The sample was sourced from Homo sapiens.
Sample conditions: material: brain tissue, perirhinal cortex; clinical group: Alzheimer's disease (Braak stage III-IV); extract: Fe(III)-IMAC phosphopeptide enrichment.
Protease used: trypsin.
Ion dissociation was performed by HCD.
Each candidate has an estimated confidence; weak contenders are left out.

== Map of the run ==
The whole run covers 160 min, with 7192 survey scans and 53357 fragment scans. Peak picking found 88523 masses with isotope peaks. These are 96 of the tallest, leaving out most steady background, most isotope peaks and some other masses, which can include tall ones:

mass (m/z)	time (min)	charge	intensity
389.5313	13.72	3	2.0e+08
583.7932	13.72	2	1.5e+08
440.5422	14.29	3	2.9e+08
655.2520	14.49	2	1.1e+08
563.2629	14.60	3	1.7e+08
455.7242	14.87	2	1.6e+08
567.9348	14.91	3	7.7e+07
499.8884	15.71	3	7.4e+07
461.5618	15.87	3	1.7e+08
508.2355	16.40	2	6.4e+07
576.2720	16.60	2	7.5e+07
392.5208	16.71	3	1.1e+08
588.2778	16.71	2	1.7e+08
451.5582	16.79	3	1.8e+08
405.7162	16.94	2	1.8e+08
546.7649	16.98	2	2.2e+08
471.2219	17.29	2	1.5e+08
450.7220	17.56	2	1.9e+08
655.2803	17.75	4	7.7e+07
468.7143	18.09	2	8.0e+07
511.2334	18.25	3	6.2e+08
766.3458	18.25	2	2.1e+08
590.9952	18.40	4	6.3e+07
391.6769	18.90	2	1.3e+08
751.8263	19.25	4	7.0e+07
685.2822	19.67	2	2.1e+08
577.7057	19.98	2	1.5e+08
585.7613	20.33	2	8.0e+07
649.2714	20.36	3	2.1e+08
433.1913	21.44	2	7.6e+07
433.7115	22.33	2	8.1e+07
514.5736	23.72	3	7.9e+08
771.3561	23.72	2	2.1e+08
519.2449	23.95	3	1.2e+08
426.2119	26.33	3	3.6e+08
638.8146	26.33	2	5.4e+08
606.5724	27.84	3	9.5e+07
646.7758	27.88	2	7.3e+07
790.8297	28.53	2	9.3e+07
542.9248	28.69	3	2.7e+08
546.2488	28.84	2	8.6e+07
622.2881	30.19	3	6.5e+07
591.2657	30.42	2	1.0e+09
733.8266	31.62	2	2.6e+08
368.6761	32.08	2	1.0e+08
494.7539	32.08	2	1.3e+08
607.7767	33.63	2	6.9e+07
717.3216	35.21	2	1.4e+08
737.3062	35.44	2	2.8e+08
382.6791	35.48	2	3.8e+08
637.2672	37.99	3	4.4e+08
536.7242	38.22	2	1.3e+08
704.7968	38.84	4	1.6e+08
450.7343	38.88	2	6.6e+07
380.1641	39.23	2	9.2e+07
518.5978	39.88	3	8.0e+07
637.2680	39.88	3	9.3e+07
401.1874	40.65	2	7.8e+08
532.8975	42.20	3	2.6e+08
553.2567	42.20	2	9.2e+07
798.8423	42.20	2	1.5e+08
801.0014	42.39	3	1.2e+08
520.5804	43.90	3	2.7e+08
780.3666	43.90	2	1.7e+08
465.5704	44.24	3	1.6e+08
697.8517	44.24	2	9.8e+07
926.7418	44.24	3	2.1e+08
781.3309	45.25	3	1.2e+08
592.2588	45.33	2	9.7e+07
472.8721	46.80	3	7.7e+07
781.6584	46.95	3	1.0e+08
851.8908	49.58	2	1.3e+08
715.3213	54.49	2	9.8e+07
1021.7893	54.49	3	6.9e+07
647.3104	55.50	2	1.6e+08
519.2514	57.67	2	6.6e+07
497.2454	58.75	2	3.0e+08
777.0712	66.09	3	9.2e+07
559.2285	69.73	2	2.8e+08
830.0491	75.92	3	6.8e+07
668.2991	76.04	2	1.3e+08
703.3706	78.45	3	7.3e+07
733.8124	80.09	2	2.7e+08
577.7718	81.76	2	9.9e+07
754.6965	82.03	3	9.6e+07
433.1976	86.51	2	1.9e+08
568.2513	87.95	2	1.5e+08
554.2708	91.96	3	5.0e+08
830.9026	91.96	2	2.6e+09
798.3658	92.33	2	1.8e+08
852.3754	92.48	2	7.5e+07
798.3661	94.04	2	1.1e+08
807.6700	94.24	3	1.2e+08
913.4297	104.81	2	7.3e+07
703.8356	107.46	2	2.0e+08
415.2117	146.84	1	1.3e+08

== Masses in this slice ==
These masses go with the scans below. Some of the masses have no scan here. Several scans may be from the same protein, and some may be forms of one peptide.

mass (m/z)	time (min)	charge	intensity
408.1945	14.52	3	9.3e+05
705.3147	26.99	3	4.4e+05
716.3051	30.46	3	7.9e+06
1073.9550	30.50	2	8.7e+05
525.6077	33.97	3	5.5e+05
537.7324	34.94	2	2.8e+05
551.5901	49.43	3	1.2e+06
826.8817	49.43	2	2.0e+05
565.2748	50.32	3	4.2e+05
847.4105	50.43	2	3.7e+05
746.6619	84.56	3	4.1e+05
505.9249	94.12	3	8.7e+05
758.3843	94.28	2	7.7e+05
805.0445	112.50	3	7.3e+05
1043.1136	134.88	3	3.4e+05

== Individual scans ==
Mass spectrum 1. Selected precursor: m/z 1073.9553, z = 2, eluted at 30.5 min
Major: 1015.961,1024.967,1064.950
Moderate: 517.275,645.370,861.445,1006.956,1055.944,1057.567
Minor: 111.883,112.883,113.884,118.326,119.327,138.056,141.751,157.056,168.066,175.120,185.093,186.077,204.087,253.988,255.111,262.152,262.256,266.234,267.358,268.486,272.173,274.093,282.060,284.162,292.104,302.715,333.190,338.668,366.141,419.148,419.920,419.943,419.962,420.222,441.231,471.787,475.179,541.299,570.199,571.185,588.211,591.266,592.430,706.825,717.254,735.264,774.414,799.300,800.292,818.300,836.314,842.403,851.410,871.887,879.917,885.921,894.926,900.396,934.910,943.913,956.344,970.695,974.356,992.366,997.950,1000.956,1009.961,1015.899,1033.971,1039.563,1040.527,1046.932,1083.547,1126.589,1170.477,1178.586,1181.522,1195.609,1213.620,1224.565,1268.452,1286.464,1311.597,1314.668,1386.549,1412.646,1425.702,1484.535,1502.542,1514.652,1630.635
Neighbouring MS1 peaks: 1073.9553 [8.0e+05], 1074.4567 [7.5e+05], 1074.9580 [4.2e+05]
Assigned peaks: 175.120 (y1+), 185.093 (int. PS), 262.152 (y2+), 284.162 (int. PVS), 333.190 (y3+), 420.222 (y4+), 517.275 (y5+), 541.299 (int. PVSEK), 588.211 (b6-H2O+), 645.370 (y6+), 706.825 (y13++), 717.254 (b7-H2O+), 735.264 (b7+), 774.414 (y7+), 818.300 (b8-H2O+), 836.314 (b8+), 851.410 (y17-H3PO4++), 861.445 (y8+), 871.887 (y16++), 894.926 (y18-H3PO4++), 900.396 (y17++), 934.910 (y18-H2O++), 943.913 (y18++), 992.366 (b10-H3PO4+), 1024.967 (precursor-H3PO4++), 1039.563 (y10-H2O+), 1057.567 (y10+), 1064.950 (precursor-H2O++), 1126.589 (y11-H3PO4+), 1213.620 (y12-H3PO4+), 1224.565 (y11+), 1268.452 (b12-H2O+), 1286.464 (b12+), 1311.597 (y12+), 1314.668 (y13-H3PO4+), 1412.646 (y13+), 1484.535 (b14-H2O+), 1502.542 (b14+), 1630.635 (b15+)
Interpretation: EMSGSNETSS(+79.97)PVSEKPSASR [very high, 98%]

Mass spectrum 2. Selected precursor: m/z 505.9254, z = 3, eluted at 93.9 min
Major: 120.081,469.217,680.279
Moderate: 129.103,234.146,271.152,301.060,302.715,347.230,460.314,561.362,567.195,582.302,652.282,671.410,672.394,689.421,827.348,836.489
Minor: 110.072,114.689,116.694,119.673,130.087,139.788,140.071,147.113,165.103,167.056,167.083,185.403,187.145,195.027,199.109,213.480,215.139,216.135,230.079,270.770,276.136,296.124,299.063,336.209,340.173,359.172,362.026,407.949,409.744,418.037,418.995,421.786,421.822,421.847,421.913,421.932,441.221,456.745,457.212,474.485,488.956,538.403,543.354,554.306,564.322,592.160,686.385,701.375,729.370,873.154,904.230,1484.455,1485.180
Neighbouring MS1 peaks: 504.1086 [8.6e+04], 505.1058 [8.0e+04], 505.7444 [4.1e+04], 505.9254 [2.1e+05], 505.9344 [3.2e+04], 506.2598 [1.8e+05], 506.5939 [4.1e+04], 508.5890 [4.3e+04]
Assigned peaks: 120.081 (imm. F), 129.103 (y1-H2O+), 130.087 (y1-NH3+), 147.113 (y1+), 187.145 (int. TL-CO), 215.139 (int. TL), 216.135 (y2-H2O+), 234.146 (y2+), 271.152 (b2+), 276.136 (int. FQ), 336.209 (y6-H2O++), 340.173 (b3-H3PO4+), 347.230 (y3+), 409.744 (y7-H2O++), 460.314 (y4+), 469.217 (b4-H3PO4+), 543.354 (y5-H2O+), 561.362 (y5+), 567.195 (b4+), 582.302 (b5-H3PO4+), 652.282 (a5+), 671.410 (y6-H2O+), 672.394 (y6-NH3+), 680.279 (b5+), 689.421 (y6+), 729.370 (b6-H3PO4+), 827.348 (b6+), 836.489 (y7+)
Interpretation: RNS(+79.97)ELFQTLISK [very high, 99%]

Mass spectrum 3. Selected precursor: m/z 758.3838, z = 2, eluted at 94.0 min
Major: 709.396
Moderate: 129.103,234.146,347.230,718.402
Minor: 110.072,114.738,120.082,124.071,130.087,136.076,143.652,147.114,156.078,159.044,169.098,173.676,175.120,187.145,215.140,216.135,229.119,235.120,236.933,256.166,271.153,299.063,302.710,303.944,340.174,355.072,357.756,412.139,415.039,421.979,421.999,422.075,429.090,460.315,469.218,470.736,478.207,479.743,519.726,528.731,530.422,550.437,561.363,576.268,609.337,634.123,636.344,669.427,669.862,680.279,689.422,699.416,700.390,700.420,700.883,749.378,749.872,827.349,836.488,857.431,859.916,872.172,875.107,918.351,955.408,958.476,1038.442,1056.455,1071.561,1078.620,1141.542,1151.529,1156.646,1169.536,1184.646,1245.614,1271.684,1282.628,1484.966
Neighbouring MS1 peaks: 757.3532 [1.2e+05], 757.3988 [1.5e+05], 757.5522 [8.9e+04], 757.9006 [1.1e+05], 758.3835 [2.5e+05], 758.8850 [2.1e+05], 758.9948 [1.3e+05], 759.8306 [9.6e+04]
The same neutral mass as scan 2, at another charge and at about the same time. Recurring here: that scan's b6+, y1+, y2+, y3+, y4+, y5+, y6+ and y7+.
Assigned peaks: 120.082 (imm. F), 129.103 (y1-H2O+), 130.087 (y1-NH3+), 147.114 (y1+), 187.145 (int. TL-CO), 215.140 (int. TL), 216.135 (y2-H2O+), 234.146 (y2+), 271.153 (b2+), 340.174 (b3-H3PO4+), 347.230 (y3+), 460.315 (y4+), 469.218 (b4-H3PO4+), 478.207 (b7++), 479.743 (b8-H3PO4++), 519.726 (b8-H2O++), 528.731 (b8++), 561.363 (y5+), 576.268 (b9-H2O++), 636.344 (b11-H3PO4++), 680.279 (b5+), 689.422 (y6+), 709.396 (precursor-H3PO4++), 749.378 (precursor-H2O++), 749.872 (precursor-NH3++), 827.349 (b6+), 836.488 (y7+), 857.431 (b7-H3PO4+), 955.408 (b7+), 958.476 (b8-H3PO4+), 1038.442 (b8-H2O+), 1056.455 (b8+), 1071.561 (b9-H3PO4+), 1078.620 (y9+), 1141.542 (a9+), 1151.529 (b9-H2O+), 1169.536 (b9+), 1184.646 (b10-H3PO4+), 1245.614 (y10+), 1271.684 (b11-H3PO4+), 1282.628 (b10+)
Interpretation: RNS(+79.97)ELFQTLISK [very high, 99%]

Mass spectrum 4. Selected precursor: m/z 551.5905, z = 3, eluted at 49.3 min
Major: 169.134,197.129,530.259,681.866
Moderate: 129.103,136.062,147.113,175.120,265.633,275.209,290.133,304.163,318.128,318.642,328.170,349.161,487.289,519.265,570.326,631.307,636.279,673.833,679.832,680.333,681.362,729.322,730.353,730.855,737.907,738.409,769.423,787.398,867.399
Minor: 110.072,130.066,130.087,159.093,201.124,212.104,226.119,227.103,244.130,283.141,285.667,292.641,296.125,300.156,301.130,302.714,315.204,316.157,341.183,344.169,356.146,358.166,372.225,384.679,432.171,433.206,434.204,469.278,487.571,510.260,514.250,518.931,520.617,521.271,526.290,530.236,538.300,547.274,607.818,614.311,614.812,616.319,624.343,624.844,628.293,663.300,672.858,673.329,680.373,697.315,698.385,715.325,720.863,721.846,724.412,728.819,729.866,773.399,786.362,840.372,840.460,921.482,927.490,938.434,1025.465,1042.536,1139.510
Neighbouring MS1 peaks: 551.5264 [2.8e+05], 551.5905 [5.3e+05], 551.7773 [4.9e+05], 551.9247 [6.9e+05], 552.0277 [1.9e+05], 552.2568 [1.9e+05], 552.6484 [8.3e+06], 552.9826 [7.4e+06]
Assigned peaks: 129.103 (y1-H2O+), 130.087 (y1-NH3+), 147.113 (y1+), 159.093 (imm. W), 169.134 (a2+), 197.129 (b2+), 275.209 (y2+), 285.667 (y5-H3PO4++), 328.170 (b3+), 341.183 (int. PDK), 372.225 (y3-H2O+), 432.171 (int. MWN), 434.204 (y7++), 469.278 (y4-H2O+), 487.289 (y4+), 514.250 (b4+), 518.931 (precursor-H3PO4+++), 521.271 (y10-H3PO4++), 570.326 (y5-H3PO4+), 614.311 (y11-H3PO4++), 614.812 (y11-H3PO4++ isotope), 628.293 (b5+), 663.300 (y11++), 679.832 (y12-H3PO4++), 680.333 (y12-H3PO4++ isotope), 697.315 (b6-H2O+), 698.385 (y6-H3PO4+), 715.325 (b6+), 728.819 (y12++), 769.423 (y7-H3PO4+), 786.362 (b7+), 840.372 (b8-NH3+), 840.460 (y8-H3PO4+), 867.399 (y7+), 927.490 (y9-H3PO4+), 938.434 (y8+), 1025.465 (y9+), 1139.510 (y10+)
Interpretation: PVMWNSAAQT(+79.97)PDKK [very high, 99%]

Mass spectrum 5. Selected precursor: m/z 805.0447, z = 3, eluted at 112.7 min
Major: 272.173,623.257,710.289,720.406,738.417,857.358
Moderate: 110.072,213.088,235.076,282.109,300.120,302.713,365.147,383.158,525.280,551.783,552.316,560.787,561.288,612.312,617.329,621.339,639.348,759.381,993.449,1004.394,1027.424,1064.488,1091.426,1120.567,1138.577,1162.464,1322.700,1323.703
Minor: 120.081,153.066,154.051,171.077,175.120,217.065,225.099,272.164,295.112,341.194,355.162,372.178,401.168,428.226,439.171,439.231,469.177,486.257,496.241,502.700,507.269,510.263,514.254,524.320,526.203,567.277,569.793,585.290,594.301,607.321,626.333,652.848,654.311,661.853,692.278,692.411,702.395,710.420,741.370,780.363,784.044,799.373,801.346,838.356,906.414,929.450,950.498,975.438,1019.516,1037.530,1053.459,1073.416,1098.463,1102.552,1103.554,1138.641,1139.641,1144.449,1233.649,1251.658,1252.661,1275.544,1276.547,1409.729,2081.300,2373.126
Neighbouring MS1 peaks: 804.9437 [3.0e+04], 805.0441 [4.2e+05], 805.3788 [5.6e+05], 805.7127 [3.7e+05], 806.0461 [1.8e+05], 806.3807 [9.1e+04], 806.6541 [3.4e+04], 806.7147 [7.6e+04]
Assigned peaks: 110.072 (imm. H), 120.081 (imm. F), 175.120 (y1+), 213.088 (int. PD), 217.065 (int. SM(+15.99)-H2O), 225.099 (b2+), 235.076 (int. SM(+15.99)), 272.173 (y2+), 282.109 (int. PDS-H2O), 295.112 (int. M(+15.99)F), 300.120 (int. PDS), 341.194 (y3-H3PO4+), 401.168 (int. PDST), 428.226 (y4-H3PO4+), 439.171 (y3+), 439.231 (b4+), 469.177 (int. SM(+15.99)FS), 502.700 (y8++), 510.263 (b10-H2O++), 514.254 (int. PDSTL), 524.320 (a5+), 525.280 (y5-H3PO4+), 526.203 (y4+), 552.316 (b5+), 560.787 (b11-H2O++), 561.288 (b11-H2O++ isotope), 569.793 (b11++), 585.290 (int. PDSTLA), 612.312 (y6-H3PO4+), 617.329 (b12-H2O++), 621.339 (b6-H2O+), 623.257 (y5+), 626.333 (b12++), 639.348 (b6+), 652.848 (b13-H2O++), 661.853 (b13++), 692.278 (y6-H2O+), 710.289 (y6+), 710.420 (a7+), 720.406 (b7-H2O+), 738.417 (b7+), 759.381 (y7-H3PO4+), 799.373 (precursor-NH3+++), 838.356 (y15++), 857.358 (y7+), 906.414 (y8-H3PO4+), 950.498 (b9+), 993.449 (y9-H3PO4+), 1004.394 (y8+), 1019.516 (b10-H2O+), 1027.424 (y9-CH4SO+), 1037.530 (b10+), 1064.488 (y10-H3PO4+), 1073.416 (y9-H2O+), 1091.426 (y9+), 1098.463 (y10-CH4SO+), 1120.567 (b11-H2O+), 1138.577 (b11+), 1144.449 (y10-H2O+), 1162.464 (y10+), 1233.649 (b12-H2O+), 1251.658 (b12+), 1252.661 (b12+ isotope), 1275.544 (y11+), 1276.547 (y11+ isotope), 1322.700 (b13+), 1323.703 (b13+ isotope), 1409.729 (b14+)
Interpretation: HSTLLSVPDSTLASM(+15.99)FSPSS(+79.97)PR [very high, 99%]

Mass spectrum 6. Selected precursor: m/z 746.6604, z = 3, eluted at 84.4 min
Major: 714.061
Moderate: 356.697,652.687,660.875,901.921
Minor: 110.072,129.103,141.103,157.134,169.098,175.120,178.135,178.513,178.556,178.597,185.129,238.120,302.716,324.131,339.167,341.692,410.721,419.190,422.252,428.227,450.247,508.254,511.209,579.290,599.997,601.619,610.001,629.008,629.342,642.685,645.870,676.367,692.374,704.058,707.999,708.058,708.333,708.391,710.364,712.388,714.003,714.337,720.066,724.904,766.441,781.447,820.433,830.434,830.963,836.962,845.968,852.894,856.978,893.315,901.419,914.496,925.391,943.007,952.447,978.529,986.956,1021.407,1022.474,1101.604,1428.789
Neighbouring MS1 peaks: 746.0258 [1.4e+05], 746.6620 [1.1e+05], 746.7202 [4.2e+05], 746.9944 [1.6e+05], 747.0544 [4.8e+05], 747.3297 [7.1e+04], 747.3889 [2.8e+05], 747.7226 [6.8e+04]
Assigned peaks: 141.103 (a2+), 169.098 (b2+), 175.120 (y1+), 238.120 (b3-H2O+), 339.167 (b4-H3PO4+), 419.190 (y3+), 511.209 (y8++), 714.003 (precursor-H3PO4+++), 893.315 (y7+), 901.419 (y16++), 901.921 (y16++ isotope), 1021.407 (y8+)
Interpretation: PAST(+79.97)PPIMASAIKDEDDEDR [low, 50%]; else PAS(+79.97)TPPIMASAIKDEDDEDR [low, 40%]

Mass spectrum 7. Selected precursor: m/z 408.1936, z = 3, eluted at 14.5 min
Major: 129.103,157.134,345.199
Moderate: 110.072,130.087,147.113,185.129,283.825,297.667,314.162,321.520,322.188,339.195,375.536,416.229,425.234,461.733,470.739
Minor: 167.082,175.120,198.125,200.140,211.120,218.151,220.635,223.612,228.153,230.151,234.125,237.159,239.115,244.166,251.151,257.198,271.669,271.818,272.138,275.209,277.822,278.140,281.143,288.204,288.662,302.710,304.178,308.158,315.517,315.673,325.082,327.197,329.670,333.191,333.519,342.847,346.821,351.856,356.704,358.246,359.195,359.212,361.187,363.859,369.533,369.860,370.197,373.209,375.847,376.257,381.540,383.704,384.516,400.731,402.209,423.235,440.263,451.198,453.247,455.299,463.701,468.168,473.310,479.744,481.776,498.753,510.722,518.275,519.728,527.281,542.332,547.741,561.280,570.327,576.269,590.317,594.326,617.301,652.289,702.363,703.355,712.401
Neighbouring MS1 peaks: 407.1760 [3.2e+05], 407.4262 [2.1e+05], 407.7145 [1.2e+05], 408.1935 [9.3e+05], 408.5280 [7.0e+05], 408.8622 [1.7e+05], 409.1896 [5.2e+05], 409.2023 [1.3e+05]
Assigned peaks: 110.072 (imm. H), 129.103 (y1-H2O+), 130.087 (y1-NH3+), 147.113 (y1+), 157.134 (a2+), 185.129 (b2+), 228.153 (y4-H2O++), 237.159 (y4++), 257.198 (y2-H2O+), 271.669 (y5-H3PO4++), 275.209 (y2+), 304.178 (b3-H2O+), 322.188 (b3+), 346.821 (y8+++), 358.246 (y3-H2O+), 375.536 (precursor-H3PO4+++), 376.257 (y3+), 384.516 (y9+++), 402.209 (y7-H3PO4++), 423.235 (b4+), 451.198 (y7++), 455.299 (y4-H2O+), 470.739 (y8-H3PO4++), 473.310 (y4+), 510.722 (y8-H2O++), 519.728 (y8++), 527.281 (y9-H3PO4++), 542.332 (y5-H3PO4+), 576.269 (y9++), 652.289 (b6-H3PO4+), 702.363 (y6-H3PO4+)
Interpretation: ALHTC(+57.02)S(+79.97)PTKK [very high, 99%]

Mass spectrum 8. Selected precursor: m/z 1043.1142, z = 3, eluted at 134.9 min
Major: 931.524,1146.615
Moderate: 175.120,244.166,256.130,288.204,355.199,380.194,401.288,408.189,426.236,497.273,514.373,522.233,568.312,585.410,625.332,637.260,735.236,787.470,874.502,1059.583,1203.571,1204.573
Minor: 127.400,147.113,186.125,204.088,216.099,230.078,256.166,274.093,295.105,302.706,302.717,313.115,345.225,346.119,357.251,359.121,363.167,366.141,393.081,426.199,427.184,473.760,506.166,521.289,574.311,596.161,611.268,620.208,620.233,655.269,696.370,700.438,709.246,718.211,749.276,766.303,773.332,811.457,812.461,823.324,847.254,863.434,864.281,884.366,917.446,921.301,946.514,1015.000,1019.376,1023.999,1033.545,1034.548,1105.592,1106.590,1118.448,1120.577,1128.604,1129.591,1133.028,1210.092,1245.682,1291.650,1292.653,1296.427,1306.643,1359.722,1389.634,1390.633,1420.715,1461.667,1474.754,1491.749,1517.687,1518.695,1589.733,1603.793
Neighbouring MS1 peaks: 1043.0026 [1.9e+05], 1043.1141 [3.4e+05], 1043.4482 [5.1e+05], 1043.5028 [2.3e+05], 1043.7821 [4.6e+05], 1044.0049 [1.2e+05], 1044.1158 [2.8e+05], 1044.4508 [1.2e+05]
Assigned peaks: 175.120 (y1+), 216.099 (int. QS), 230.078 (int. ND), 288.204 (y2+), 295.105 (b3-H3PO4+), 346.119 (int. GC(+57.02)Q), 359.121 (int. NDE), 393.081 (b3+), 401.288 (y3+), 408.189 (b4-H3PO4+), 506.166 (b4+), 514.373 (y4+), 521.289 (y10-H2O++), 522.233 (b5-H3PO4+), 585.410 (y5+), 620.208 (b5+), 637.260 (b6-H3PO4+), 700.438 (y6+), 718.211 (b6-NH3+), 735.236 (b6+), 766.303 (b7-H3PO4+), 787.470 (y7+), 823.324 (b8-H3PO4+), 847.254 (b7-NH3+), 864.281 (b7+), 874.502 (y8+), 921.301 (b8+), 931.524 (y9+), 1015.000 (y19-H2O++), 1023.999 (y19++), 1059.583 (y10+), 1128.604 (y11-H2O+), 1129.591 (y11-NH3+), 1146.615 (y11+), 1245.682 (y12+), 1296.427 (b11+), 1359.722 (y13+), 1474.754 (y14+), 1603.793 (y15+)
Interpretation: (-17.03)-QNS(+79.97)LNDEGC(+57.02)QSDLEDNVSQGSSDALLLR [very high, 99%]

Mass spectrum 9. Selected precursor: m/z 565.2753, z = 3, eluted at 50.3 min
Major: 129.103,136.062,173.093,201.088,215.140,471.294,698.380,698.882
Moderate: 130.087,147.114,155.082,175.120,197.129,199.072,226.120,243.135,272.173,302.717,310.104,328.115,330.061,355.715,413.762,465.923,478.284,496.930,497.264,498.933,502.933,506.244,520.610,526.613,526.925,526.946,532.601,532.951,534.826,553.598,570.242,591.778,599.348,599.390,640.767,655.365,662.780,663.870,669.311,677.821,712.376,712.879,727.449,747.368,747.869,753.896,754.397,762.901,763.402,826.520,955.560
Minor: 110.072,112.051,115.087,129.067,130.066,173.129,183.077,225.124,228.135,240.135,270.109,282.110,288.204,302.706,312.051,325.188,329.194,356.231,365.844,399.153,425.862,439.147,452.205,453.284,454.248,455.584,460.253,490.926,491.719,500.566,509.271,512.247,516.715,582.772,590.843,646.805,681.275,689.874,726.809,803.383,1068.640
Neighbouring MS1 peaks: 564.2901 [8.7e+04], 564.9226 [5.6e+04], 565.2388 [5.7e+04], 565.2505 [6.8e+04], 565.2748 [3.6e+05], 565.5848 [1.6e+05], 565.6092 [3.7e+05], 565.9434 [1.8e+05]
Assigned peaks: 129.103 (y1-H2O+), 130.087 (y1-NH3+), 147.114 (y1+), 173.093 (a2+), 183.077 (b2-H2O+), 201.088 (b2+), 270.109 (b3-H3PO4+), 325.188 (int. PQV), 355.715 (y6-NH3++), 356.231 (y3-H2O+), 399.153 (b4-H3PO4+), 413.762 (y7++), 453.284 (y4-H2O+), 471.294 (y4+), 478.284 (y8++), 534.826 (y9++), 599.348 (y10++), 599.390 (y5+), 663.870 (y11++), 698.380 (y12-H3PO4++), 698.882 (y12-H3PO4++ isotope), 727.449 (y6+), 747.368 (y12++), 747.869 (y12++ isotope), 762.901 (y13-H3PO4++), 763.402 (y13-H3PO4++ isotope), 803.383 (y13-NH3++), 826.520 (y7+), 955.560 (y8+), 1068.640 (y9+)
Interpretation: AES(+79.97)EELEVQKPQVK [very high, 99%]

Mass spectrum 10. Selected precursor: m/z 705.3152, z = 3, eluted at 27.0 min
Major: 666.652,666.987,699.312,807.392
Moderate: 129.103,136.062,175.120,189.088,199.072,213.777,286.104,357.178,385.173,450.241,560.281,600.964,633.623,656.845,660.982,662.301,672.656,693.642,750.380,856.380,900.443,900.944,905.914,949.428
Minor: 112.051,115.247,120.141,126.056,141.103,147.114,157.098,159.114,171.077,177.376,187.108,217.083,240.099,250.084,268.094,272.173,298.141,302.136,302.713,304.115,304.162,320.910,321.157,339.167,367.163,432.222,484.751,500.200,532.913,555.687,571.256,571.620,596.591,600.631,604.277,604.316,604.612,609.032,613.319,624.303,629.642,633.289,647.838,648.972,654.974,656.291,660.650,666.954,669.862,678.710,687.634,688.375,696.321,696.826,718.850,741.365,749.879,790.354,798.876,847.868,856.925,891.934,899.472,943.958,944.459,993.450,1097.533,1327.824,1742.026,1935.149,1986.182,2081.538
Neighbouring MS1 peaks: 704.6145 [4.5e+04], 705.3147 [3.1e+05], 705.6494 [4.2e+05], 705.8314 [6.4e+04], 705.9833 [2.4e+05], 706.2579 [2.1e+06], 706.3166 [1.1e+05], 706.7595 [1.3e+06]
Assigned peaks: 159.114 (int. SV-CO), 175.120 (y1+), 187.108 (int. SV), 189.088 (a2+), 199.072 (b2-H2O+), 217.083 (b2+), 286.104 (b3-H2O+), 302.136 (int. SVD), 304.115 (b3+), 304.162 (y2+), 385.173 (b4-H2O+), 432.222 (y3+), 450.241 (y7++), 484.751 (y8-H3PO4++), 500.200 (b5-H2O+), 560.281 (y4+), 604.277 (y14+++), 604.612 (y14+++ isotope), 613.319 (y10-H3PO4++), 633.289 (y15+++), 662.301 (y16+++), 669.862 (y11-H3PO4++), 672.656 (precursor-H3PO4+++), 688.375 (y5+), 699.312 (precursor-H2O+++), 718.850 (y11++), 749.879 (y12-H3PO4++), 790.354 (y12-NH3++), 807.392 (y13-H3PO4++), 847.868 (y13-NH3++), 856.380 (y13++), 856.925 (y14-H3PO4++), 899.472 (y7+), 900.443 (y15-H3PO4++), 900.944 (y15-H3PO4++ isotope), 905.914 (y14++), 943.958 (y16-H3PO4++), 944.459 (y16-H3PO4++ isotope), 949.428 (y15++), 1097.533 (y9-H3PO4+)
Interpretation: ESSVDC(+57.02)LKES(+79.97)PNKQQER [very high, 99%]

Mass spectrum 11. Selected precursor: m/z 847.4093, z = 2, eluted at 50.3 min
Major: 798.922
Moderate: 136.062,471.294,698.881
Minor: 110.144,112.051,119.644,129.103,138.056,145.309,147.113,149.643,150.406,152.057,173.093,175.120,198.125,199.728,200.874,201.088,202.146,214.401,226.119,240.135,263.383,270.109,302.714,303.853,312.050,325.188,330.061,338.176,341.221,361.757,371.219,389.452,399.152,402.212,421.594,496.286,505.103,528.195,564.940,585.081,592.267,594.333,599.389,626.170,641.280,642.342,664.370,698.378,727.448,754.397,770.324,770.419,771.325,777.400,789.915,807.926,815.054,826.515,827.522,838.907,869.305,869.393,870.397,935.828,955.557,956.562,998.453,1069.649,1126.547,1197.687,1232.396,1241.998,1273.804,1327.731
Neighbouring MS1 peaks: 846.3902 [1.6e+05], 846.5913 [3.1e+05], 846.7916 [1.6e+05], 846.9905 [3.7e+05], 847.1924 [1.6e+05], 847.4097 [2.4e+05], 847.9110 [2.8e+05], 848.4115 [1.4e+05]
The same neutral mass as scan 9, in a different charge state and at about the same time. The peaks in common include that scan's b2+, y1+, y4+, y5+, y6+, y7+ and y8+.
Assigned peaks: 129.103 (y1-H2O+), 147.113 (y1+), 173.093 (a2+), 201.088 (b2+), 270.109 (b3-H3PO4+), 399.152 (b4-H3PO4+), 471.294 (y4+), 528.195 (b5-H3PO4+), 599.389 (y5+), 626.170 (b5+), 641.280 (b6-H3PO4+), 698.378 (y12-H3PO4++), 727.448 (y6+), 770.324 (b7-H3PO4+), 826.515 (y7+), 869.393 (b8-H3PO4+), 955.557 (y8+), 1197.687 (y10+)
Interpretation: AES(+79.97)EELEVQKPQVK [very high, 99%]

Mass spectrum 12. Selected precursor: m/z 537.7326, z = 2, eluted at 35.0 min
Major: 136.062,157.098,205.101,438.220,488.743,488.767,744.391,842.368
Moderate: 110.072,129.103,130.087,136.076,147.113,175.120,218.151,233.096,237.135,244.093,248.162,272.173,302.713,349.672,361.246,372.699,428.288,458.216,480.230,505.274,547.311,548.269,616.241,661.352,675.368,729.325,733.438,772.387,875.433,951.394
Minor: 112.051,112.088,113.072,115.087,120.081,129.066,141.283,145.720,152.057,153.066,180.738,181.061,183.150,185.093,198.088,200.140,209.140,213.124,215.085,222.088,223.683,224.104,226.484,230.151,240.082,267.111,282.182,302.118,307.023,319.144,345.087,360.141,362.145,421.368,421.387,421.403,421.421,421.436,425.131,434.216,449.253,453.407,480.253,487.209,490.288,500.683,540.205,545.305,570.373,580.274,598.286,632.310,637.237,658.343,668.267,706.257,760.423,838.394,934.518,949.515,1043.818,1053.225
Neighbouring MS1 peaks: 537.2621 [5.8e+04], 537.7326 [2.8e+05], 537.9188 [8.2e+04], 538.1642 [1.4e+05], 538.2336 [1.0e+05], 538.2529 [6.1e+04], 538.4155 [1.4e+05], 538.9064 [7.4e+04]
Assigned peaks: 129.103 (y1-H2O+), 130.087 (y1-NH3+), 147.113 (y1+), 205.101 (a2+), 215.085 (b2-H2O+), 230.151 (y2-H2O+), 233.096 (b2+), 237.135 (y4-NH3++), 248.162 (y2+), 302.118 (b3-H3PO4+), 361.246 (y3+), 372.699 (y7-H3PO4++), 438.220 (y8-H3PO4++), 487.209 (y8++), 488.743 (precursor-H3PO4++), 490.288 (y4+), 547.311 (y5+), 616.241 (b6-H3PO4+), 658.343 (y6-NH3+), 675.368 (y6+), 729.325 (b7-H3PO4+), 744.391 (y7-H3PO4+), 842.368 (y7+), 875.433 (y8-H3PO4+)
Interpretation: TMS(+79.97)QGEITK [very high, 99%]

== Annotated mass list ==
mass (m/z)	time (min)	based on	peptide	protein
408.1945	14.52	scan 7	ALHTC(+57.02)S(+79.97)PTKK	KCNQ5
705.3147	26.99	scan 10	ESSVDC(+57.02)LKES(+79.97)PNKQQER	MYO9A
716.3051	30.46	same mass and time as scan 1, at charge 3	EMSGSNETSS(+79.97)PVSEKPSASR	SRCIN1
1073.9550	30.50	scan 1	EMSGSNETSS(+79.97)PVSEKPSASR	SRCIN1
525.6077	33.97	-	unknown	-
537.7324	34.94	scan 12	TMS(+79.97)QGEITK	MYO9A
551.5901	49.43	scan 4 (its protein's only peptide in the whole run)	PVMWNSAAQT(+79.97)PDKK	RFTN2 (rests on one peptide)
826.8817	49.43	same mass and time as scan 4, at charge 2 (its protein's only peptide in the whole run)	PVMWNSAAQT(+79.97)PDKK	RFTN2 (rests on one peptide)
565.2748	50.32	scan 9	AES(+79.97)EELEVQKPQVK	SRCIN1
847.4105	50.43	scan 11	AES(+79.97)EELEVQKPQVK	SRCIN1
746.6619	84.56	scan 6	PAST(+79.97)PPIMASAIKDEDDEDR (site uncertain)	SRCIN1
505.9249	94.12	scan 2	RNS(+79.97)ELFQTLISK	KCTD8
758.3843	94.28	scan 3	RNS(+79.97)ELFQTLISK	KCTD8
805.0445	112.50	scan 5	HSTLLSVPDSTLASM(+15.99)FSPSS(+79.97)PR	KCTD8
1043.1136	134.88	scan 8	(-17.03)-QNS(+79.97)LNDEGC(+57.02)QSDLEDNVSQGSSDALLLR	KCTD8

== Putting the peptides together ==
- Scans 1, 6, 9 and 11: 3 peptides of SRC kinase signaling inhibitor 1 (SRCIN1, Q9C0H9). These scans cover residues 1041-1054, 1065-1084 and 1146-1165 of its 1183 residues.
- Scans 2, 3, 5 and 8: 3 peptides of BTB/POZ domain-containing protein KCTD8 (KCTD8, Q6ZWB6). These scans cover residues 59-80, 153-180 and 408-419 of its 473 residues.
- Scans 10 and 12: 2 peptides of Unconventional myosin-IXa (MYO9A, B2RTY4). These scans cover residues 1221-1237 and 1731-1739 of its 2548 residues.